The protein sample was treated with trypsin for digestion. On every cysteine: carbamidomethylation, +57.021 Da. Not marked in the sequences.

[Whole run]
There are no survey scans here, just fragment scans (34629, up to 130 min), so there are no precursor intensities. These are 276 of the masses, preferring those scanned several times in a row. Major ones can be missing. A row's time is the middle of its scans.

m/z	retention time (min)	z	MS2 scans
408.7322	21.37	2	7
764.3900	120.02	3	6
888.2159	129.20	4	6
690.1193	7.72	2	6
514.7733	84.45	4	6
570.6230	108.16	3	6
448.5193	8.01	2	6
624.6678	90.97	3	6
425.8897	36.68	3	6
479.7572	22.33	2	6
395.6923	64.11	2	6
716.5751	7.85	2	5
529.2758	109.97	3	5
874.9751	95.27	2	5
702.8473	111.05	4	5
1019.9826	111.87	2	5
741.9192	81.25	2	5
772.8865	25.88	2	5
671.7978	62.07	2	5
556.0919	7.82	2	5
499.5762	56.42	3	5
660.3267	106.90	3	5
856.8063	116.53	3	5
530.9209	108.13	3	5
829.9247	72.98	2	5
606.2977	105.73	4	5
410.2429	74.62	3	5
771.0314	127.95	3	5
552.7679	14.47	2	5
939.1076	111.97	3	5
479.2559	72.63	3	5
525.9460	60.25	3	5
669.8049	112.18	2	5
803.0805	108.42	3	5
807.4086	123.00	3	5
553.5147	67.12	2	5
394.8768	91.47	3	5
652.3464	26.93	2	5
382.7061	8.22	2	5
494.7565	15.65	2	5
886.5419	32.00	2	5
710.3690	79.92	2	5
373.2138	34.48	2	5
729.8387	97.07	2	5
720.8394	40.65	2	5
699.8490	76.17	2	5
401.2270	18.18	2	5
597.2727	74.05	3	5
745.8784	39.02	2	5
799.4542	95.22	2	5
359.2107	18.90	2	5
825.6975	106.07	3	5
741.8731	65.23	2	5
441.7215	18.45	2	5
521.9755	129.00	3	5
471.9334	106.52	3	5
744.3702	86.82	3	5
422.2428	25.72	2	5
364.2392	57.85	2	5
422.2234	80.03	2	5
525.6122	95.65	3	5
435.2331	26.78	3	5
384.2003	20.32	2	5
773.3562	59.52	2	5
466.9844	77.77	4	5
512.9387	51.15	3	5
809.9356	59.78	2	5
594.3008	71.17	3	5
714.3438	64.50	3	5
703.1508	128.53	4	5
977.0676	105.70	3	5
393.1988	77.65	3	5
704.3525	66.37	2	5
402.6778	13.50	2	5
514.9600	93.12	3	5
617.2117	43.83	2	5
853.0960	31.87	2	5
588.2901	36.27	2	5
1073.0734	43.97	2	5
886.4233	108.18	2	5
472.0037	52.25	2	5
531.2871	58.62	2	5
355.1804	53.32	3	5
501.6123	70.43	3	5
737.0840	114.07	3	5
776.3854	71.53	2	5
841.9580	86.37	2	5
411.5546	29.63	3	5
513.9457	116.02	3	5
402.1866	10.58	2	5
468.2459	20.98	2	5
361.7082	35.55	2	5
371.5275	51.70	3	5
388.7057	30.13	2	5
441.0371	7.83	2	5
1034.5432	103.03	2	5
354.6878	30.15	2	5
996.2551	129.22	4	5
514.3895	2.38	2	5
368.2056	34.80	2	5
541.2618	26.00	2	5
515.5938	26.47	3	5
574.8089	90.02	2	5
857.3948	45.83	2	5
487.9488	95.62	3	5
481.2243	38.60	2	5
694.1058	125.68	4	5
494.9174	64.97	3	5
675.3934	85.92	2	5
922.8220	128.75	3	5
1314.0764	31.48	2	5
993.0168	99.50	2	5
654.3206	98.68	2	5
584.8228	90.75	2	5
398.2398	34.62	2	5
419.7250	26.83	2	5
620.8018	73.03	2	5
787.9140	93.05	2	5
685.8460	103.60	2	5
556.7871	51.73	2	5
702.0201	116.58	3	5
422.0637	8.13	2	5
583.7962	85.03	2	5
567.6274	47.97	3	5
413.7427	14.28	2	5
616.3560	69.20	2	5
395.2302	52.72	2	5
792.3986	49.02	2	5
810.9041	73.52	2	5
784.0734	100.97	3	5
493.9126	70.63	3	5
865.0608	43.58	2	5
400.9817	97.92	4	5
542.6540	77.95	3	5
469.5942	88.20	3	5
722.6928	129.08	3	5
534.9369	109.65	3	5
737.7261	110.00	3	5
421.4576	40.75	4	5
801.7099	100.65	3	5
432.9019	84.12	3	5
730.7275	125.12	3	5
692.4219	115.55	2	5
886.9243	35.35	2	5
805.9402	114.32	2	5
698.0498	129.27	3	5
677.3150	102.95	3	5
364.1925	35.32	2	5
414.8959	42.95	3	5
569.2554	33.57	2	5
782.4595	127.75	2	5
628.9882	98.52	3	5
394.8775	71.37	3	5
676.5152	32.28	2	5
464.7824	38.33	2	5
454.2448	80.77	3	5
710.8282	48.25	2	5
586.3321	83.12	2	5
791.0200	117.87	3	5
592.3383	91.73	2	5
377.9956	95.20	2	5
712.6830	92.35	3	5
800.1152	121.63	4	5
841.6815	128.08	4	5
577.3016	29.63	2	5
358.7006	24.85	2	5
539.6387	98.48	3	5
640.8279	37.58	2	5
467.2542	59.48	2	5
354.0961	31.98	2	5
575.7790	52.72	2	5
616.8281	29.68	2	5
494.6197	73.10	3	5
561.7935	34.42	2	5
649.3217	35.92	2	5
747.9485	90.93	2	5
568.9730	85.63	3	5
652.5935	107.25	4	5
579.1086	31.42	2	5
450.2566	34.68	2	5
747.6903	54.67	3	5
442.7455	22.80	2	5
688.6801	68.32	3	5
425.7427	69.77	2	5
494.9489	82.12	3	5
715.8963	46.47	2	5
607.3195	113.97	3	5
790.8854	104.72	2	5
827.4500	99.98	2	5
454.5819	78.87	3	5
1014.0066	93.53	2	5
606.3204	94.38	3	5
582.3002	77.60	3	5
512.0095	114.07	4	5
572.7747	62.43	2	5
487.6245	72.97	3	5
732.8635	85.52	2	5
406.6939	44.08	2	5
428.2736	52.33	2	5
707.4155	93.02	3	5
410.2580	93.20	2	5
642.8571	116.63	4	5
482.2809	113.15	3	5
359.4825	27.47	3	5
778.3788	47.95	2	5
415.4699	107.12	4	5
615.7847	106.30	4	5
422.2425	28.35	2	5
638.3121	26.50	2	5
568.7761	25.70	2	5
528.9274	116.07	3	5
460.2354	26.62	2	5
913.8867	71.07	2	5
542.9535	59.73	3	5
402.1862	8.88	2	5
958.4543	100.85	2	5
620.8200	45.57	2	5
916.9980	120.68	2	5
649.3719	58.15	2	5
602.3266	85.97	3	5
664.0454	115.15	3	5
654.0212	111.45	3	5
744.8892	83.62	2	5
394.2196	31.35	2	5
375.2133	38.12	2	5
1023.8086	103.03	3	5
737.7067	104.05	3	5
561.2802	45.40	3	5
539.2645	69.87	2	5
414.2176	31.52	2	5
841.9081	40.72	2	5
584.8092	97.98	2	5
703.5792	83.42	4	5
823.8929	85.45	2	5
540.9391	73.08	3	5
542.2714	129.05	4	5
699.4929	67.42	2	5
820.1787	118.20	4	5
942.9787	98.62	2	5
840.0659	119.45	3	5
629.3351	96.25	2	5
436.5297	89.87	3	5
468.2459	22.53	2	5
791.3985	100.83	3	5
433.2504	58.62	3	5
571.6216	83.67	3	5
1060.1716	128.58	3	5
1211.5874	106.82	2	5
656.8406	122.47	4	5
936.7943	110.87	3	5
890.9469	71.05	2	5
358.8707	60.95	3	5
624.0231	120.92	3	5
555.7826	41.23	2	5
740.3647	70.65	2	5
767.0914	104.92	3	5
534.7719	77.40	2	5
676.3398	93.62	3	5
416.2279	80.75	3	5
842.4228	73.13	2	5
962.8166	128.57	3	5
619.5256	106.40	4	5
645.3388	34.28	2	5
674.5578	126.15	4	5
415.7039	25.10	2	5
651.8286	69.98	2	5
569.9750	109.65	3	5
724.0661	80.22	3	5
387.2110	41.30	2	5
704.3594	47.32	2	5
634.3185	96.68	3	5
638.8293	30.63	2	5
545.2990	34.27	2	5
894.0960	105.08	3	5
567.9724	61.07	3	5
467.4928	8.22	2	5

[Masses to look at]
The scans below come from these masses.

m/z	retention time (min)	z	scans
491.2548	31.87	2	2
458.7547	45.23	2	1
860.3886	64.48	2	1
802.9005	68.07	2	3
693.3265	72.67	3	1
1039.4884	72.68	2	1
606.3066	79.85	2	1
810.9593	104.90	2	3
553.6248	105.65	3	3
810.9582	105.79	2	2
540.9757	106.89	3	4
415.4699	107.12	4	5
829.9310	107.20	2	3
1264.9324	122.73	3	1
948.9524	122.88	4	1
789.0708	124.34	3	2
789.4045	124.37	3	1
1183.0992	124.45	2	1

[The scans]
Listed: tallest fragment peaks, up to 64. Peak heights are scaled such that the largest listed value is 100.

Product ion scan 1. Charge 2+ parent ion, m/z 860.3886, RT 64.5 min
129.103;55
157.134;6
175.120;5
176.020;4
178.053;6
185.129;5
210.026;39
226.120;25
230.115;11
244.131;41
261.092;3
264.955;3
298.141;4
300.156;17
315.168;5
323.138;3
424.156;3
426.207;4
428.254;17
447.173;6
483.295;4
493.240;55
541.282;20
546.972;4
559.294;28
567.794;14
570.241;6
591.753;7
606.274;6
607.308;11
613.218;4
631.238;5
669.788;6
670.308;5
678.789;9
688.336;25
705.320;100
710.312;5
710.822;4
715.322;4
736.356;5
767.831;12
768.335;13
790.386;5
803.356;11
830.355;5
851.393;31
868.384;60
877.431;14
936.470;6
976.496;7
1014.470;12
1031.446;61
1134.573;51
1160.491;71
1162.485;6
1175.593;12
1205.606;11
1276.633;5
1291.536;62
Fragment assignments:
  175.120 y1 +R
  493.240 y5
  705.320 y7 +PD
  868.384 y8 +Y
  1031.446 y9 +Y
  1160.491 y10 +E
  1291.536 y11 +M
  710.312 y12 2+ +K
  767.831 y13 2+ +D
  803.356 y14 2+ +A
  185.129 b2 +LA
  300.156 b3 +D
  428.254 b4 +K
  559.294 b5 +M
  688.336 b6 +E
  851.393 b7 +Y
  426.207 b7 2+
  1014.470 b8 +Y
  541.282 b5-H2O
  157.134 a2
  244.131 internal-DK
  261.092 internal-ME
  315.168 internal-ADK
  424.156 internal-MEY
  768.335 y13 2+ iso1
Suggested sequence: LADKMEYYPDGSSSR with an M+1 precursor (confidence 99%)

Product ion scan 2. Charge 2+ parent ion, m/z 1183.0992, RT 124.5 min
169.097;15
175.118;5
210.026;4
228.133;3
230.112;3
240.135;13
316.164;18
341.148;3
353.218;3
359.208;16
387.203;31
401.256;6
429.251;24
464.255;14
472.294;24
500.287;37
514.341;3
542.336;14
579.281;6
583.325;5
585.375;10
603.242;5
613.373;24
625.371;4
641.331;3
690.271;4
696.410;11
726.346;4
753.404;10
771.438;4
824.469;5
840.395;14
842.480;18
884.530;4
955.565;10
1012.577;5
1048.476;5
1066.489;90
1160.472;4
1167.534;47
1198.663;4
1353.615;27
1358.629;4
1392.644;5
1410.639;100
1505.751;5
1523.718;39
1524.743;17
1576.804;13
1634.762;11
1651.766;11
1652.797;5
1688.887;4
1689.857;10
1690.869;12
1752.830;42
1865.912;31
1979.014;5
Fragment assignments:
  464.255 y4
  579.281 y5 +D
  726.346 y6 +F
  840.395 y7 +N
  1066.489 y9 +PE
  1167.534 y10 +T
  1353.615 y11 +W
  1410.639 y12 +G
  1523.718 y13 +L
  1651.766 y14 +Q
  1752.830 y15 +T
  1865.912 y16 +L
  1979.014 y17 +I
  169.097 b2 +AP
  240.135 b3 +A
  387.203 b4 +F
  500.287 b5 +I
  613.373 b6 +L
  842.480 b8 +TQ
  955.565 b9 +L
  1012.577 b10 +G
  1198.663 b11 +W
  1048.476 y9-H2O
  1634.762 y14-NH3
  696.410 b7-H2O
  824.469 b8-H2O
  359.208 a4
  472.294 a5
  585.375 a6
  230.112 internal-TQ
  316.164 internal-PAF
  341.148 internal-PEN
  429.251 internal-PAFI
  542.336 internal-PAFIL
  603.242 internal-PENFD
  690.271 internal-PENFDS
Suggested sequence: APAFILTQLGWTPENFDSMVK (confidence 99%)

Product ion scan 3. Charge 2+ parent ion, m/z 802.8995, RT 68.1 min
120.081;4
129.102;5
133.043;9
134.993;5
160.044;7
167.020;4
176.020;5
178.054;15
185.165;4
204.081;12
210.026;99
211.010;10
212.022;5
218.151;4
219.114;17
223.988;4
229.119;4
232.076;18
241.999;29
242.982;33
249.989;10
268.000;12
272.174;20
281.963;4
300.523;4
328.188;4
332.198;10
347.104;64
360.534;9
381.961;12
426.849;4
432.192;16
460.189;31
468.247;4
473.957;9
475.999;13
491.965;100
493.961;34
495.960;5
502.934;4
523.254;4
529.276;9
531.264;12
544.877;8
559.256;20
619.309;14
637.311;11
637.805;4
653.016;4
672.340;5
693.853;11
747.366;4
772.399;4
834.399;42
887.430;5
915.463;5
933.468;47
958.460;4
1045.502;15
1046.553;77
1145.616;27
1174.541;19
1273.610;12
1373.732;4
Fragment assignments:
  218.151 y2 +AK
  619.309 y6
  747.366 y7 +Q
  834.399 y8 +S
  933.468 y9 +V
  1046.553 y10 +I
  1145.616 y11 +V
  1373.732 y13 +DL
  232.076 b2 +CA
  347.104 b3 +D
  460.189 b4 +L
  559.256 b5 +V
  672.340 b6 +I
  129.102 y1-H2O
  915.463 y9-H2O
  133.043 a1
  204.081 a2
  432.192 a4
  531.264 a5
  328.188 internal-DLV
Suggested sequence: CADLVIVSQGSQEAK (confidence 99%)
Probable second peptide in the scan: FAIVESADKDAGEPR (2+, m/z 802.90): b2 219.114, y2 272.174, b3 332.198, y5 529.276, y7 772.399, y8 887.430, y9 958.460, y10 1045.502, y11 1174.541, y12 1273.610

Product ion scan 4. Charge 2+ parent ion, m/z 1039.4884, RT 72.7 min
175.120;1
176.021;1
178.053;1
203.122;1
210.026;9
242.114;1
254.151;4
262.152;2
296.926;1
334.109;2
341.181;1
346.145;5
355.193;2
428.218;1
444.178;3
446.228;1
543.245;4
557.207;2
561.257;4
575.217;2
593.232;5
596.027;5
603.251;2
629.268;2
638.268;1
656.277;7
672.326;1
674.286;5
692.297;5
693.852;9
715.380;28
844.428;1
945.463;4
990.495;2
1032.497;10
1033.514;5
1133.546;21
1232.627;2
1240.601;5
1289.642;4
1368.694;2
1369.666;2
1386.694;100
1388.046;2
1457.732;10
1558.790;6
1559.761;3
Fragment assignments:
  175.120 y1 +R
  262.152 y2 +S
  715.380 y7
  844.428 y8 +E
  945.463 y9 +T
  1032.497 y10 +S
  1133.546 y11 +T
  1232.627 y12 +V
  1289.642 y13 +G
  1386.694 y14 +P
  693.852 y14 2+
  1457.732 y15 +A
  1558.790 y16 +T
  346.145 b3 +VMD
  692.297 b7
  1368.694 y14-H2O
  1369.666 y14-NH3
  603.251 b6-H2O
  674.286 b7-H2O
  203.122 a2
  254.151 internal-PGV
  334.109 internal-MDS
Suggested sequence: VMDSSTAPGVTSTEPGGLESR (confidence 99%)

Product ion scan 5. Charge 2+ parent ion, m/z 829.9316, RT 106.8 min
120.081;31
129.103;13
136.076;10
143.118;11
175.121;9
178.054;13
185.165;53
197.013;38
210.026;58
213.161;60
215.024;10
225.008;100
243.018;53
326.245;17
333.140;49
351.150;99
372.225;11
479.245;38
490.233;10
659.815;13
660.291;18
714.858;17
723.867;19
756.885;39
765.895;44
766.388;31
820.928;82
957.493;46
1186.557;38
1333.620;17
Fragment assignments: none made
Suggested sequence: not identified

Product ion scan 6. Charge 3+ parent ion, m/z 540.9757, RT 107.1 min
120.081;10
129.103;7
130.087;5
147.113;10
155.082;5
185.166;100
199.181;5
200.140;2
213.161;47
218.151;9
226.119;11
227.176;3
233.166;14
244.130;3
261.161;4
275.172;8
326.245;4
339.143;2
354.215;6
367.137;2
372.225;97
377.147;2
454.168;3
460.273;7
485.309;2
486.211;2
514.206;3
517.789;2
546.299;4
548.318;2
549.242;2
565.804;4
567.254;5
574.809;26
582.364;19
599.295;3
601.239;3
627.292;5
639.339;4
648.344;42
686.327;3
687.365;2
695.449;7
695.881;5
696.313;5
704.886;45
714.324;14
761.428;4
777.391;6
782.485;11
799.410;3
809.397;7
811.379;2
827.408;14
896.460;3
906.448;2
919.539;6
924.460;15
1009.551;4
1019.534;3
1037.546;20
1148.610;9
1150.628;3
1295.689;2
Fragment assignments:
  147.113 y1 +K
  218.151 y2 +A
  275.172 y3 +G
  372.225 y4 +P
  485.309 y5 +I
  582.364 y6 +P
  695.449 y7 +L
  782.485 y8 +S
  919.539 y9 +H
  460.273 y9 2+
  517.789 y10 2+ +D
  546.299 y11 2+ +G
  1148.610 y12 +G
  574.809 y12 2+
  1295.689 y13 +F
  648.344 y13 2+
  704.886 y14 2+ +L
  761.428 y15 2+ +I
  213.161 b2 +VI
  326.245 b3 +L
  129.103 y1-H2O
  130.087 y1-NH3
  200.140 y2-H2O
  354.215 y4-H2O
  565.804 y12-H2O 2+
  639.339 y13-H2O 2+
  695.881 y14-H2O 2+
  185.166 a2
  155.082 internal-PG
  199.181 internal-IL-CO
  226.119 internal-PGA
  227.176 internal-IL
  233.166 internal-LF-CO
  261.161 internal-LF
  367.137 internal-GGDH
  377.147 internal-FGGD
  120.081 F immonium
Suggested sequence: VILFGGDHSLPIPGAK (confidence 99%)

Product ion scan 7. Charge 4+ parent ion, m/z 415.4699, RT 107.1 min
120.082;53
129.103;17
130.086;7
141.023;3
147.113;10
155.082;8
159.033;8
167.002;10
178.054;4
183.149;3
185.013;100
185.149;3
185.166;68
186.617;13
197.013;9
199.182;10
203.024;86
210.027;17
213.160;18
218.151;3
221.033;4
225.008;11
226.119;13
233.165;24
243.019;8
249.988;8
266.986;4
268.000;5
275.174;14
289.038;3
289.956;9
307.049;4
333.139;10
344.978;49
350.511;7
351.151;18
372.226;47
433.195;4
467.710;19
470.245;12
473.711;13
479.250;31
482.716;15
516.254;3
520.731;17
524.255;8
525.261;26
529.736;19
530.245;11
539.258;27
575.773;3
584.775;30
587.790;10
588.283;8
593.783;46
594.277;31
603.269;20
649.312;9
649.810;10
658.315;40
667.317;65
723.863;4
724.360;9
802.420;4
Compared with scan 6, this peptide measures about 37.95 Da heavier. Shared peaks include scan 6's b2, y1, y2, y3 and y4. Shifted by that mass, divided by the ion's charge: scan 6's y12 2+ to 593.783, y13 2+ to 667.317, y14 2+ to 723.863.
Fragment assignments:
  147.113 y1 +K
  218.151 y2 +A
  275.174 y3 +G
  372.226 y4 +P
  186.617 y4 2+
  593.783 y12 2+
  667.317 y13 2+ +F
  723.863 y14 2+ +L
  213.160 b2 +VI
  482.716 b9 2+
  539.258 b10 2+ +L
  587.790 b11 2+ +P
  129.103 y1-H2O
  130.086 y1-NH3
  584.775 y12-H2O 2+
  658.315 y13-H2O 2+
  473.711 b9-H2O 2+
  185.166 a2
  155.082 internal-PG
  226.119 internal-PGA
  120.082 F immonium
Suggested sequence: VILFGGDHSLPIPGAK plus a calcium ion in place of two protons (+37.947 Da), site not determined (confidence 90%)

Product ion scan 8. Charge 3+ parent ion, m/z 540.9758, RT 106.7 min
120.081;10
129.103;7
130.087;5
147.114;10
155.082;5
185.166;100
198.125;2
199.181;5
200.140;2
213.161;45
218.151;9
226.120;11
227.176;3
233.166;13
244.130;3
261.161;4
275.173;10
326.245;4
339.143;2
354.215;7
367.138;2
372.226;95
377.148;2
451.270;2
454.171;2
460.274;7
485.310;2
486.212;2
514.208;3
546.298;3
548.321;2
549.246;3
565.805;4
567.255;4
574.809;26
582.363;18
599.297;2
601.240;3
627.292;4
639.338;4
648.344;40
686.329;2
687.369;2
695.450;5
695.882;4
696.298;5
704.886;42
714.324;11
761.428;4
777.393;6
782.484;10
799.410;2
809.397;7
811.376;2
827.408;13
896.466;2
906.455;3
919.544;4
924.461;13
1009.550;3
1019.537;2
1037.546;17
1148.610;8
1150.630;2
Same precursor as scan 6 and at about the same time. Recurring here: scan 6's y9, y9 2+, y11 2+, y12, y12 2+, y13 2+, y14 2+ and y15 2+.
Fragment assignments:
  147.114 y1 +K
  218.151 y2 +A
  275.173 y3 +G
  372.226 y4 +P
  485.310 y5 +I
  582.363 y6 +P
  695.450 y7 +L
  782.484 y8 +S
  919.544 y9 +H
  460.274 y9 2+
  546.298 y11 2+ +GD
  1148.610 y12 +G
  574.809 y12 2+
  648.344 y13 2+ +F
  704.886 y14 2+ +L
  761.428 y15 2+ +I
  213.161 b2 +VI
  326.245 b3 +L
  129.103 y1-H2O
  130.087 y1-NH3
  200.140 y2-H2O
  354.215 y4-H2O
  451.270 y9-H2O 2+
  565.805 y12-H2O 2+
  639.338 y13-H2O 2+
  695.882 y14-H2O 2+
  185.166 a2
  155.082 internal-PG
  199.181 internal-IL-CO
  226.120 internal-PGA
  227.176 internal-IL
  233.166 internal-LF-CO
  261.161 internal-LF
  367.138 internal-GGDH
  377.148 internal-FGGD
  120.081 F immonium
Suggested sequence: VILFGGDHSLPIPGAK (confidence 99%)

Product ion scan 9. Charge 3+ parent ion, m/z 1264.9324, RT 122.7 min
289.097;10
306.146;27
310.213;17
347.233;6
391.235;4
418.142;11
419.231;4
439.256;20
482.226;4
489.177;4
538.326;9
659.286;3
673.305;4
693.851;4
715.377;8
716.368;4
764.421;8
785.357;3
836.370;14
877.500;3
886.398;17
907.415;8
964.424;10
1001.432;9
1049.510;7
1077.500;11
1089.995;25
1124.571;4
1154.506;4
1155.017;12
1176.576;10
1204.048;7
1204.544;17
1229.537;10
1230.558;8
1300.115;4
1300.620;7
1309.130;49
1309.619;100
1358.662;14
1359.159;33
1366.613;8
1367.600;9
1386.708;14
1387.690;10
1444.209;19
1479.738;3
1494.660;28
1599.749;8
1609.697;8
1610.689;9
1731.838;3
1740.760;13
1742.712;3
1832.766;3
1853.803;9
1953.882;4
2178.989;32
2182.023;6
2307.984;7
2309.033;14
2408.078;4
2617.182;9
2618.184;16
Fragment assignments:
  347.233 y3 +VTK
  785.357 y6 +CYD
  886.398 y7 +T
  1001.432 y8 +D
  1229.537 y10 +DI
  1366.613 y11 +H
  1494.660 y13 +GA
  1609.697 y14 +D
  1853.803 y16 +LM
  2178.989 y19 +PEV
  1089.995 y19 2+
  2307.984 y20 +E
  1154.506 y20 2+
  1204.048 y21 2+ +V
  2617.182 y23 +PI
  1309.130 y23 2+
  1358.662 y24 2+ +V
  306.146 b3 +YAA
  419.231 b4 +L
  836.370 b7 +CQE
  907.415 b8 +A
  964.424 b9 +G
  1077.500 b10 +I
  1176.576 b11 +V
  1386.708 b13 +PI
  1300.115 y23-H2O 2+
  1300.620 y23-NH3 2+
  1387.690 b26-H2O 2+
  391.235 a4
  1049.510 a10
  289.097 internal-CQ
  310.213 internal-IVP
  418.142 internal-CQE
  439.256 internal-PIVE
  489.177 internal-CQEA
  1204.544 y21 2+ iso1
  1359.159 y24 2+ iso1
  1610.689 y14 iso1
  2618.184 y23 iso1
Suggested sequence: YAALCQEAGIVPIVEPEVLMDGAHDIDTCYDVTK (confidence 99%)

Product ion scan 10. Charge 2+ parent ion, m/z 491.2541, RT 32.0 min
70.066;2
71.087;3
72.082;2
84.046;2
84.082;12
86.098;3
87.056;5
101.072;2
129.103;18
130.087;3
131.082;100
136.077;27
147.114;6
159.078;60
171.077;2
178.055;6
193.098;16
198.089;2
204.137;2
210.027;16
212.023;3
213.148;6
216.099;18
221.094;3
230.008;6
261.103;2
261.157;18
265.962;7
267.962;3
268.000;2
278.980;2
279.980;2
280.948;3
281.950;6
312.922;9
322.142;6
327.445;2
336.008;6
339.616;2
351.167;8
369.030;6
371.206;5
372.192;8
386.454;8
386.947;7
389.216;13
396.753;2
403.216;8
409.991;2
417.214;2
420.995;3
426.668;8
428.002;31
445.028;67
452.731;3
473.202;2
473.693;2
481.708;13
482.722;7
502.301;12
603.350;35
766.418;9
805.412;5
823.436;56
Fragment assignments:
  147.114 y1 +K
  204.137 y2 +G
  261.157 y3 +G
  389.216 y4 +Q
  502.301 y5 +L
  603.350 y6 +T
  766.418 y7 +Y
  823.436 y8 +G
  159.078 b2 +SA
  216.099 b3 +G
  129.103 y1-H2O
  130.087 y1-NH3
  371.206 y4-H2O
  372.192 y4-NH3
  403.216 y8-H2O 2+
  198.089 b3-H2O
  131.082 a2
  193.098 internal-GY-CO
  221.094 internal-GY
  322.142 internal-GYT
  84.046 Q-NH3 immonium
  84.082 K-NH3 immonium
  86.098 L/I immonium
  101.072 Q immonium
  136.077 Y immonium
Suggested sequence: SAGYTLQGGK (confidence 99%)

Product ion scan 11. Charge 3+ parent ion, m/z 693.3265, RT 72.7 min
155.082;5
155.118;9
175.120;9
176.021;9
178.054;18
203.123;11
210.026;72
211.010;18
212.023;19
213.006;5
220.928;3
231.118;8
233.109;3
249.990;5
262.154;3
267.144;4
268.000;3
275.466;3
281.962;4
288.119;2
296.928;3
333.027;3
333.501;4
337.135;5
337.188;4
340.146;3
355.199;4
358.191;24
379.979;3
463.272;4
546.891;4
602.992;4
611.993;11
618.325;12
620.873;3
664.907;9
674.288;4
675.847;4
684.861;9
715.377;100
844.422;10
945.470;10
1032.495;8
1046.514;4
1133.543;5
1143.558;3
Same neutral mass as scan 4, at another charge and at about the same time. The peaks in common include that scan's y1, y2, y7, y8, y9, y10 and y11.
Fragment assignments:
  175.120 y1 +R
  262.154 y2 +S
  618.325 y6
  715.377 y7 +P
  358.191 y7 2+
  844.422 y8 +E
  945.470 y9 +T
  1032.495 y10 +S
  1133.543 y11 +T
  231.118 b2 +VM
  674.288 b7-H2O
  203.123 a2
  155.082 internal-PG
  355.199 internal-PGVT
Suggested sequence: VMDSSTAPGVTSTEPGGLESR (confidence 90%)

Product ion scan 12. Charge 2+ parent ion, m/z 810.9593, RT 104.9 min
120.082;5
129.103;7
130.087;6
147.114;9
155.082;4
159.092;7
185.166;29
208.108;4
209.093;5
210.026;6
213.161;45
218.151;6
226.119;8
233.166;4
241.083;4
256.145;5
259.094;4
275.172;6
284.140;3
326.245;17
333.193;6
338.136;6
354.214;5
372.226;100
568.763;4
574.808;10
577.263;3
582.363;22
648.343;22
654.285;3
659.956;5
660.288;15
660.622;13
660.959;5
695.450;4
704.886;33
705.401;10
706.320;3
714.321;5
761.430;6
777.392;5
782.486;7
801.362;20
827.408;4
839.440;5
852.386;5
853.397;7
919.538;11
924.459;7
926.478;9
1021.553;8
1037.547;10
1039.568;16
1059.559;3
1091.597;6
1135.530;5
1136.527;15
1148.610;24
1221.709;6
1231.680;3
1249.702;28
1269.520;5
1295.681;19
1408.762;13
The same neutral mass as scan 6, at another charge, but 2 min earlier. Shared peaks include scan 6's y8, y9, y12, y12 2+, y13, y13 2+, y14 2+ and y15 2+.
Fragment assignments:
  147.114 y1 +K
  218.151 y2 +A
  275.172 y3 +G
  372.226 y4 +P
  582.363 y6 +PI
  695.450 y7 +L
  782.486 y8 +S
  919.538 y9 +H
  1091.597 y11 +GD
  1148.610 y12 +G
  574.808 y12 2+
  1295.681 y13 +F
  648.343 y13 2+
  1408.762 y14 +L
  704.886 y14 2+
  761.430 y15 2+ +I
  213.161 b2 +VI
  326.245 b3 +L
  839.440 b8
  926.478 b9 +S
  1039.568 b10 +L
  1249.702 b12 +PI
  129.103 y1-H2O
  130.087 y1-NH3
  354.214 y4-H2O
  1021.553 b10-H2O
  1231.680 b12-H2O
  185.166 a2
  1221.709 a12
  155.082 internal-PG
  226.119 internal-PGA
  120.082 F immonium
Suggested sequence: VILFGGDHSLPIPGAK (confidence 99%)

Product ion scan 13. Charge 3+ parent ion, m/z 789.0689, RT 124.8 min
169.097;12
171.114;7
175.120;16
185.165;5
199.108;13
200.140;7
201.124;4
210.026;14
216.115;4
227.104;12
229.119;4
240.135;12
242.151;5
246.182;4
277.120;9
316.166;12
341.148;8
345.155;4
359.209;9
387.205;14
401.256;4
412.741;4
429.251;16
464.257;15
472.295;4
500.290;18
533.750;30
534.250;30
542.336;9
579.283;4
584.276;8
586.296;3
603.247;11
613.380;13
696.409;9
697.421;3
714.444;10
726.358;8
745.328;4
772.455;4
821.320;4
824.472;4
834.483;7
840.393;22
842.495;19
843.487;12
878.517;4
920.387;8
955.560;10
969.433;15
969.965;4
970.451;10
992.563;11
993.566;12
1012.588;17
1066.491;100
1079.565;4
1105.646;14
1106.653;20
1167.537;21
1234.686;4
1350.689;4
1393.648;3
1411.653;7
Same neutral mass as scan 2, at another charge and at about the same time. The peaks in common include scan 2's b9, b10, y4, y5, y6, y7, y9 and y10.
Fragment assignments:
  246.182 y2 +VK
  464.257 y4 +SM
  579.283 y5 +D
  726.358 y6 +F
  840.393 y7 +N
  969.433 y8 +E
  1066.491 y9 +P
  533.750 y9 2+
  1167.537 y10 +T
  584.276 y10 2+
  169.097 b2 +AP
  240.135 b3 +A
  387.205 b4 +F
  500.290 b5 +I
  613.380 b6 +L
  955.560 b9 +TQL
  1012.588 b10 +G
  696.409 b7-H2O
  824.472 b8-H2O
  359.209 a4
  472.295 a5
  171.114 internal-LG
  199.108 internal-TP
  227.104 internal-PE
  242.151 internal-QL
  316.166 internal-PAF
  341.148 internal-PEN
  345.155 internal-GWT
  429.251 internal-PAFI
  542.336 internal-PAFIL
  603.247 internal-PENFD
  534.250 y9 2+ iso1
Suggested sequence: APAFILTQLGWTPENFDSMVK (confidence 99%)

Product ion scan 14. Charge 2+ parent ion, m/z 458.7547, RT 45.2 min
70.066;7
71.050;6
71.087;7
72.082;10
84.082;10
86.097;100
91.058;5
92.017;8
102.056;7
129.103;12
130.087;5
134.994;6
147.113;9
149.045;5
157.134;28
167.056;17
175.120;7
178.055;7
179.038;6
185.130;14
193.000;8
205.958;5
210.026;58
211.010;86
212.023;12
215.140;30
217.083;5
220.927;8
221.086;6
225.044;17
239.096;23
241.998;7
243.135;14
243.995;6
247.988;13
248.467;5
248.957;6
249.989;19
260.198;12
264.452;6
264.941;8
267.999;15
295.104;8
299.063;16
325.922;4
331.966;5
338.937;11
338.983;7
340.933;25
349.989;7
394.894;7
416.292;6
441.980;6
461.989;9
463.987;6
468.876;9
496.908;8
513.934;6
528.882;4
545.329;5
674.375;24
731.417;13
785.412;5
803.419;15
Fragment assignments:
  147.113 y1 +K
  260.198 y2 +I
  416.292 y4 +GV
  545.329 y5 +E
  674.375 y6 +E
  803.419 y7 +E
  243.135 b2 +LE
  129.103 y1-H2O
  130.087 y1-NH3
  785.412 y7-H2O
  215.140 a2
  72.082 V immonium
  84.082 K-NH3 immonium
  86.097 L/I immonium
  102.056 E immonium
Suggested sequence: LEEEGVIK (confidence 95%)

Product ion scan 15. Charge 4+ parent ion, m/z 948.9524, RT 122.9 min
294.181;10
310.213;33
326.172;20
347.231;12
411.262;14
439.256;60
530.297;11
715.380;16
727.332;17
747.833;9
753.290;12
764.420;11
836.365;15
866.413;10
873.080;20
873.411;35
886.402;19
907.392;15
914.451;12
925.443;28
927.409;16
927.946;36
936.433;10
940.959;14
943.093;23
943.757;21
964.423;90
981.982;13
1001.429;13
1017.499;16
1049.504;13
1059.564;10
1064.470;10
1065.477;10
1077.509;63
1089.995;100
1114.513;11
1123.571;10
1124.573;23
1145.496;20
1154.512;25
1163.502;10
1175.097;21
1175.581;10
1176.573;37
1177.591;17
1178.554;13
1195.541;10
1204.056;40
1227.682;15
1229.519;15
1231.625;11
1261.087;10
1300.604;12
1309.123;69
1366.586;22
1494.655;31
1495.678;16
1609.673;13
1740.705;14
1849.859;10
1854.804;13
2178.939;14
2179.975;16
Same neutral mass as scan 9, in a different charge state and at about the same time. The peaks in common include scan 9's y8, y11, y13, y14, y19 2+, y20 2+, y21 2+ and y23 2+.
Fragment assignments:
  347.231 y3 +VTK
  886.402 y7
  1001.429 y8 +D
  1114.513 y9 +I
  1366.586 y11 +HD
  1494.655 y13 +GA
  747.833 y13 2+
  1609.673 y14 +D
  1740.705 y15 +M
  927.409 y16 2+ +L
  1089.995 y19 2+ +PEV
  1154.512 y20 2+ +E
  1204.056 y21 2+ +V
  1309.123 y23 2+ +PI
  873.080 y23 3+
  836.365 b7
  907.392 b8 +A
  964.423 b9 +G
  1077.509 b10 +I
  1176.573 b11 +V
  1145.496 y20-H2O 2+
  1195.541 y21-NH3 2+
  1300.604 y23-NH3 2+
  936.433 a9
  310.213 internal-IVP
  326.172 internal-VEP
  439.256 internal-PIVE
  873.411 y23 3+ iso1
Suggested sequence: YAALCQEAGIVPIVEPEVLMDGAHDIDTCYDVTK (confidence 99%)

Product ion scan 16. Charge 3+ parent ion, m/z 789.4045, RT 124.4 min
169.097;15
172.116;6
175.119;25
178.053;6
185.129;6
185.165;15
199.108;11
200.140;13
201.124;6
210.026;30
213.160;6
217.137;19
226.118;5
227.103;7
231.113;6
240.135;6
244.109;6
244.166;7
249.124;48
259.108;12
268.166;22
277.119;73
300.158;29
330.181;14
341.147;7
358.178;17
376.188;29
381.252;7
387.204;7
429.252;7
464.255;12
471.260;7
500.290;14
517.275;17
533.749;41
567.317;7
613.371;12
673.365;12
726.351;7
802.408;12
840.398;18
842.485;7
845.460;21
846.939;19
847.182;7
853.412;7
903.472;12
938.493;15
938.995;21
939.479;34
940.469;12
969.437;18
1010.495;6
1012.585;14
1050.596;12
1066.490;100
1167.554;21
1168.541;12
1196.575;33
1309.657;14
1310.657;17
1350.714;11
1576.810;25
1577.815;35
Fragment assignments:
  464.255 y4
  726.351 y6 +FD
  840.398 y7 +N
  969.437 y8 +E
  1066.490 y9 +P
  533.749 y9 2+
  169.097 b2 +AP
  240.135 b3 +A
  387.204 b4 +F
  500.290 b5 +I
  613.371 b6 +L
  842.485 b8 +TQ
  1012.585 b10 +LG
  341.147 internal-PEN
  429.252 internal-PAFI
Suggested sequence: APAFILTQLGWTPENFDSMVK with an M+1 precursor (confidence 99%)

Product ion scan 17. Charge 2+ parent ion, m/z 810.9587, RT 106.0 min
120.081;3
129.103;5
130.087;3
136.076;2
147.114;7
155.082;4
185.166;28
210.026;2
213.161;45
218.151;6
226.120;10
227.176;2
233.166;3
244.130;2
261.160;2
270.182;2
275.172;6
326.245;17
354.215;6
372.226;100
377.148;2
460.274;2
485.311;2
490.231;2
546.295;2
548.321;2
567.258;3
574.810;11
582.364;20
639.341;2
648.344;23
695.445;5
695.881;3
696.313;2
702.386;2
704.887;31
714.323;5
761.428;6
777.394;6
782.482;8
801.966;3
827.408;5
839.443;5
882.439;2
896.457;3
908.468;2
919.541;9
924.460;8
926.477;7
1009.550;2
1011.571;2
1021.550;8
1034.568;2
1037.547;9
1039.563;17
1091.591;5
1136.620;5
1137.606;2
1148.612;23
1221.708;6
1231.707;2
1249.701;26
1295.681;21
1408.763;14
The same precursor as scan 12. The peaks in common include scan 12's y11, y12, y12 2+, y13, y13 2+, y14, y14 2+ and y15 2+.
Fragment assignments:
  147.114 y1 +K
  218.151 y2 +A
  275.172 y3 +G
  372.226 y4 +P
  485.311 y5 +I
  582.364 y6 +P
  695.445 y7 +L
  782.482 y8 +S
  919.541 y9 +H
  460.274 y9 2+
  1034.568 y10 +D
  1091.591 y11 +G
  546.295 y11 2+
  1148.612 y12 +G
  574.810 y12 2+
  1295.681 y13 +F
  648.344 y13 2+
  1408.763 y14 +L
  704.887 y14 2+
  761.428 y15 2+ +I
  213.161 b2 +VI
  326.245 b3 +L
  702.386 b7
  839.443 b8 +H
  926.477 b9 +S
  1039.563 b10 +L
  1136.620 b11 +P
  1249.701 b12 +I
  129.103 y1-H2O
  130.087 y1-NH3
  354.215 y4-H2O
  639.341 y13-H2O 2+
  695.881 y14-H2O 2+
  908.468 b9-H2O
  1021.550 b10-H2O
  185.166 a2
  1011.571 a10
  1221.708 a12
  155.082 internal-PG
  226.120 internal-PGA
  227.176 internal-IL
  233.166 internal-LF-CO
  261.160 internal-LF
  377.148 internal-FGGD
  120.081 F immonium
Suggested sequence: VILFGGDHSLPIPGAK (confidence 99%)

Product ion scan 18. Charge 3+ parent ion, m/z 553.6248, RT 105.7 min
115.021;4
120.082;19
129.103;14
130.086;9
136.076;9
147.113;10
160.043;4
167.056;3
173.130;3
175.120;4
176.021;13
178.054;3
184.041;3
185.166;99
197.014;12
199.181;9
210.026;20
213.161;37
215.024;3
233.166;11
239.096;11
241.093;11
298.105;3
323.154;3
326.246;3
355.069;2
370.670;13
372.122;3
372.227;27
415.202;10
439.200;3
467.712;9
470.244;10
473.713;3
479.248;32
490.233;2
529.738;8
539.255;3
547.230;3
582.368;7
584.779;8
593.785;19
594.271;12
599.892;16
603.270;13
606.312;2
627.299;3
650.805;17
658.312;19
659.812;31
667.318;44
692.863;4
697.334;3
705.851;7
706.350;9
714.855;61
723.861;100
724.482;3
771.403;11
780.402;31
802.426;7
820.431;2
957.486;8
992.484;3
Fragment assignments: none made
Suggested sequence: unknown

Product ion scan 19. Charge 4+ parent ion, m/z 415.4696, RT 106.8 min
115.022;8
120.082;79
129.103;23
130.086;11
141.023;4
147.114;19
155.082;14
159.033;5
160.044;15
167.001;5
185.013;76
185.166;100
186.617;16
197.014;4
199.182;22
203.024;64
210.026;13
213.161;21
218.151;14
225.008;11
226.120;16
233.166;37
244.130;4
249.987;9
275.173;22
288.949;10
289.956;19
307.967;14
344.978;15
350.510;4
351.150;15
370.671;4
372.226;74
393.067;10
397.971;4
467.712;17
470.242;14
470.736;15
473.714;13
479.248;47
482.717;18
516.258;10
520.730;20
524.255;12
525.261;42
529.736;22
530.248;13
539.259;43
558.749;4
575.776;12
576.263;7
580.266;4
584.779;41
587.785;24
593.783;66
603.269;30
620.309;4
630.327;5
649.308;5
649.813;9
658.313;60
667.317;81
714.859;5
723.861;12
The same precursor as scan 7 and at about the same time. Recurring here: scan 7's y1, y2, y3, y4, y4 2+, y12 2+, y13 2+ and y14 2+.
Fragment assignments:
  147.114 y1 +K
  218.151 y2 +A
  275.173 y3 +G
  372.226 y4 +P
  186.617 y4 2+
  593.783 y12 2+
  667.317 y13 2+ +F
  723.861 y14 2+ +L
  213.161 b2 +VI
  482.717 b9 2+
  539.259 b10 2+ +L
  587.785 b11 2+ +P
  129.103 y1-H2O
  130.086 y1-NH3
  584.779 y12-H2O 2+
  658.313 y13-H2O 2+
  714.859 y14-H2O 2+
  473.714 b9-H2O 2+
  530.248 b10-H2O 2+
  185.166 a2
  155.082 internal-PG
  226.120 internal-PGA
  120.082 F immonium
Suggested sequence: VILFGGDHSLPIPGAK, carrying a calcium ion in place of two protons (+37.947 Da) at an undetermined site (confidence 90%)

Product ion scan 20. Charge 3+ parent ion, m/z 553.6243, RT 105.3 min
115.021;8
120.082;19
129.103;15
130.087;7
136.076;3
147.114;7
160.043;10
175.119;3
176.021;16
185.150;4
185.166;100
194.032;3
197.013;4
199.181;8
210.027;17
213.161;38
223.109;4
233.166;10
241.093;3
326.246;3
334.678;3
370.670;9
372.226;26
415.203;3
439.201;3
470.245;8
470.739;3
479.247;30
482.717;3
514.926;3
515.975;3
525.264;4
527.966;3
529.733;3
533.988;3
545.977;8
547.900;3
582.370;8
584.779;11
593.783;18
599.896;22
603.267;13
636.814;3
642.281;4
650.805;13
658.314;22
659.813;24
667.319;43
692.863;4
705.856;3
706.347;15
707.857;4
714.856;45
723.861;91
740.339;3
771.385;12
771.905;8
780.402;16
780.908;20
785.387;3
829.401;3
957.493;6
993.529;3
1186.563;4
The same neutral mass as scan 7, in a different charge state, but 2 min earlier. Shared peaks include that scan's b2, b9 2+, y1, y4, y12 2+, y13 2+ and y14 2+.
Fragment assignments:
  147.114 y1 +K
  372.226 y4 +PGA
  582.370 y6 +PI
  1186.563 y12
  593.783 y12 2+
  667.319 y13 2+ +F
  723.861 y14 2+ +L
  780.402 y15 2+ +I
  213.161 b2 +VI
  326.246 b3 +L
  740.339 b7
  439.201 b8 2+ +H
  482.717 b9 2+ +S
  692.863 b13 2+
  129.103 y1-H2O
  130.087 y1-NH3
  584.779 y12-H2O 2+
  658.314 y13-H2O 2+
  714.856 y14-H2O 2+
  185.166 a2
  120.082 F immonium
  780.908 y15 2+ iso1
Suggested sequence: VILFGGDHSLPIPGAK and a calcium ion in place of two protons (+37.947 Da), position not fixed by the fragments (confidence 90%)

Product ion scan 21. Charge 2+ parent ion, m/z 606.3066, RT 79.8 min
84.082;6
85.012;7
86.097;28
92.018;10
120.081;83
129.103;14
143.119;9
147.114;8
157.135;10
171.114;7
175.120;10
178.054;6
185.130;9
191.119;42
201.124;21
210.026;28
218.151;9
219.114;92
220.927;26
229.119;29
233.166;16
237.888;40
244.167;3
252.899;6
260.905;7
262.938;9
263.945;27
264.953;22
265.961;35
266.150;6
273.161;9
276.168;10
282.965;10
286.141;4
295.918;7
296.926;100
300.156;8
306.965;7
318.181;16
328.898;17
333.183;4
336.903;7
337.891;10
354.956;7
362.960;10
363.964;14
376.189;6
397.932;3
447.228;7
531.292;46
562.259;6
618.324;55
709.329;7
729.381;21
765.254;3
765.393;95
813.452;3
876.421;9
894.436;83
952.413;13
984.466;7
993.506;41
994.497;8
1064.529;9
Fragment assignments:
  175.120 y1 +R
  531.292 y5
  266.150 y5 2+
  618.324 y6 +S
  765.393 y7 +F
  894.436 y8 +E
  993.506 y9 +V
  219.114 b2 +FA
  318.181 b3 +V
  447.228 b4 +E
  876.421 y8-H2O
  191.119 a2
  143.119 internal-AV-CO
  171.114 internal-AV
  201.124 internal-VE-CO
  229.119 internal-VE
  286.141 internal-SPT
  300.156 internal-AVE
  376.189 internal-VEF
  120.081 F immonium
Suggested sequence: FAVEFSPTTGR (confidence 99%)

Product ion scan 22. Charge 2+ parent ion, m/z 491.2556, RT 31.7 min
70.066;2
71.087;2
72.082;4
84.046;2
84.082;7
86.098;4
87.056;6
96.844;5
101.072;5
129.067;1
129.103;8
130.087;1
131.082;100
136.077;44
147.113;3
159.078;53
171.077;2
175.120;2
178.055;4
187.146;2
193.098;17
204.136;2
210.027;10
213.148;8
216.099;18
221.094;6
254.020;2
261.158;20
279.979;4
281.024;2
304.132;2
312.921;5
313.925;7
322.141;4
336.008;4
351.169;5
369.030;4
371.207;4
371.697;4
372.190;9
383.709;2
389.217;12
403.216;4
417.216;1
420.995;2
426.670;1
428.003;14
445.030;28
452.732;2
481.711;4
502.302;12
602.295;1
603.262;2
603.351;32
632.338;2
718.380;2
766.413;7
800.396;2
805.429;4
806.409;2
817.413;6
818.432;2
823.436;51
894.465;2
The same precursor as scan 10 and at about the same time. The peaks in common include that scan's y1, y2, y3, y4, y5, y6, y7 and y8.
Fragment assignments:
  147.113 y1 +K
  204.136 y2 +G
  261.158 y3 +G
  389.217 y4 +Q
  502.302 y5 +L
  603.351 y6 +T
  766.413 y7 +Y
  383.709 y7 2+
  823.436 y8 +G
  159.078 b2 +SA
  216.099 b3 +G
  129.103 y1-H2O
  130.087 y1-NH3
  371.207 y4-H2O
  372.190 y4-NH3
  805.429 y8-H2O
  806.409 y8-NH3
  403.216 y8-H2O 2+
  131.082 a2
  129.067 internal-AG
  193.098 internal-GY-CO
  221.094 internal-GY
  304.132 internal-GYT-H2O
  322.141 internal-GYT
  84.046 Q-NH3 immonium
  84.082 K-NH3 immonium
  86.098 L/I immonium
  101.072 Q immonium
  136.077 Y immonium
Suggested sequence: SAGYTLQGGK (confidence 99%)

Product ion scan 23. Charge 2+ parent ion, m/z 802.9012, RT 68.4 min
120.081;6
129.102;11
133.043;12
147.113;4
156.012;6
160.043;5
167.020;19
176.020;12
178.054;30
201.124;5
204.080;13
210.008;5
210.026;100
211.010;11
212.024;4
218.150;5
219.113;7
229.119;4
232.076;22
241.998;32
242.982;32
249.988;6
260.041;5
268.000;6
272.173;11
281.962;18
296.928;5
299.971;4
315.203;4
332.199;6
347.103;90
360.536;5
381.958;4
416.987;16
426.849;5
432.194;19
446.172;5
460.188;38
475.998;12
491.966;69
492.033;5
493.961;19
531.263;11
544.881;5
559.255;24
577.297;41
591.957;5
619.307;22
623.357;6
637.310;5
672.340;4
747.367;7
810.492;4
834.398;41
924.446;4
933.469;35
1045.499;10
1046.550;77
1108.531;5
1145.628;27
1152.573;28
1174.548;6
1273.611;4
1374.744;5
The same precursor as scan 3 and at about the same time. Recurring here: that scan's b6, y2, y6, y7, y8, y9, y10 and y11.
Fragment assignments:
  147.113 y1 +K
  218.150 y2 +A
  619.307 y6
  747.367 y7 +Q
  834.398 y8 +S
  933.469 y9 +V
  1046.550 y10 +I
  1145.628 y11 +V
  232.076 b2 +CA
  347.103 b3 +D
  460.188 b4 +L
  559.255 b5 +V
  672.340 b6 +I
  129.102 y1-H2O
  201.124 y2-NH3
  133.043 a1
  204.080 a2
  432.194 a4
  531.263 a5
Suggested sequence: CADLVIVSQGSQEAK (confidence 99%)

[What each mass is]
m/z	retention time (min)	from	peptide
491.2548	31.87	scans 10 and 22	SAGYTLQGGK
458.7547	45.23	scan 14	LEEEGVIK
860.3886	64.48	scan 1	LADKMEYYPDGSSSR with an M+1 precursor
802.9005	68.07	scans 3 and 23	CADLVIVSQGSQEAK
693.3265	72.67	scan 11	VMDSSTAPGVTSTEPGGLESR
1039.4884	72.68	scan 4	VMDSSTAPGVTSTEPGGLESR
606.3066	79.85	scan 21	FAVEFSPTTGR
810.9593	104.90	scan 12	VILFGGDHSLPIPGAK
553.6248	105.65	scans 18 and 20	VILFGGDHSLPIPGAK plus a calcium ion in place of two protons (+37.947 Da), site not determined
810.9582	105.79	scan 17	VILFGGDHSLPIPGAK
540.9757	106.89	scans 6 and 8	VILFGGDHSLPIPGAK
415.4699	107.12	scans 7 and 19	VILFGGDHSLPIPGAK plus a calcium ion in place of two protons (+37.947 Da), site not determined
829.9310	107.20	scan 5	unknown
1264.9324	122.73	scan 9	YAALCQEAGIVPIVEPEVLMDGAHDIDTCYDVTK
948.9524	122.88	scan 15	YAALCQEAGIVPIVEPEVLMDGAHDIDTCYDVTK
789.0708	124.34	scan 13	APAFILTQLGWTPENFDSMVK
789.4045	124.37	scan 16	APAFILTQLGWTPENFDSMVK with an M+1 precursor
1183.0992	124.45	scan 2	APAFILTQLGWTPENFDSMVK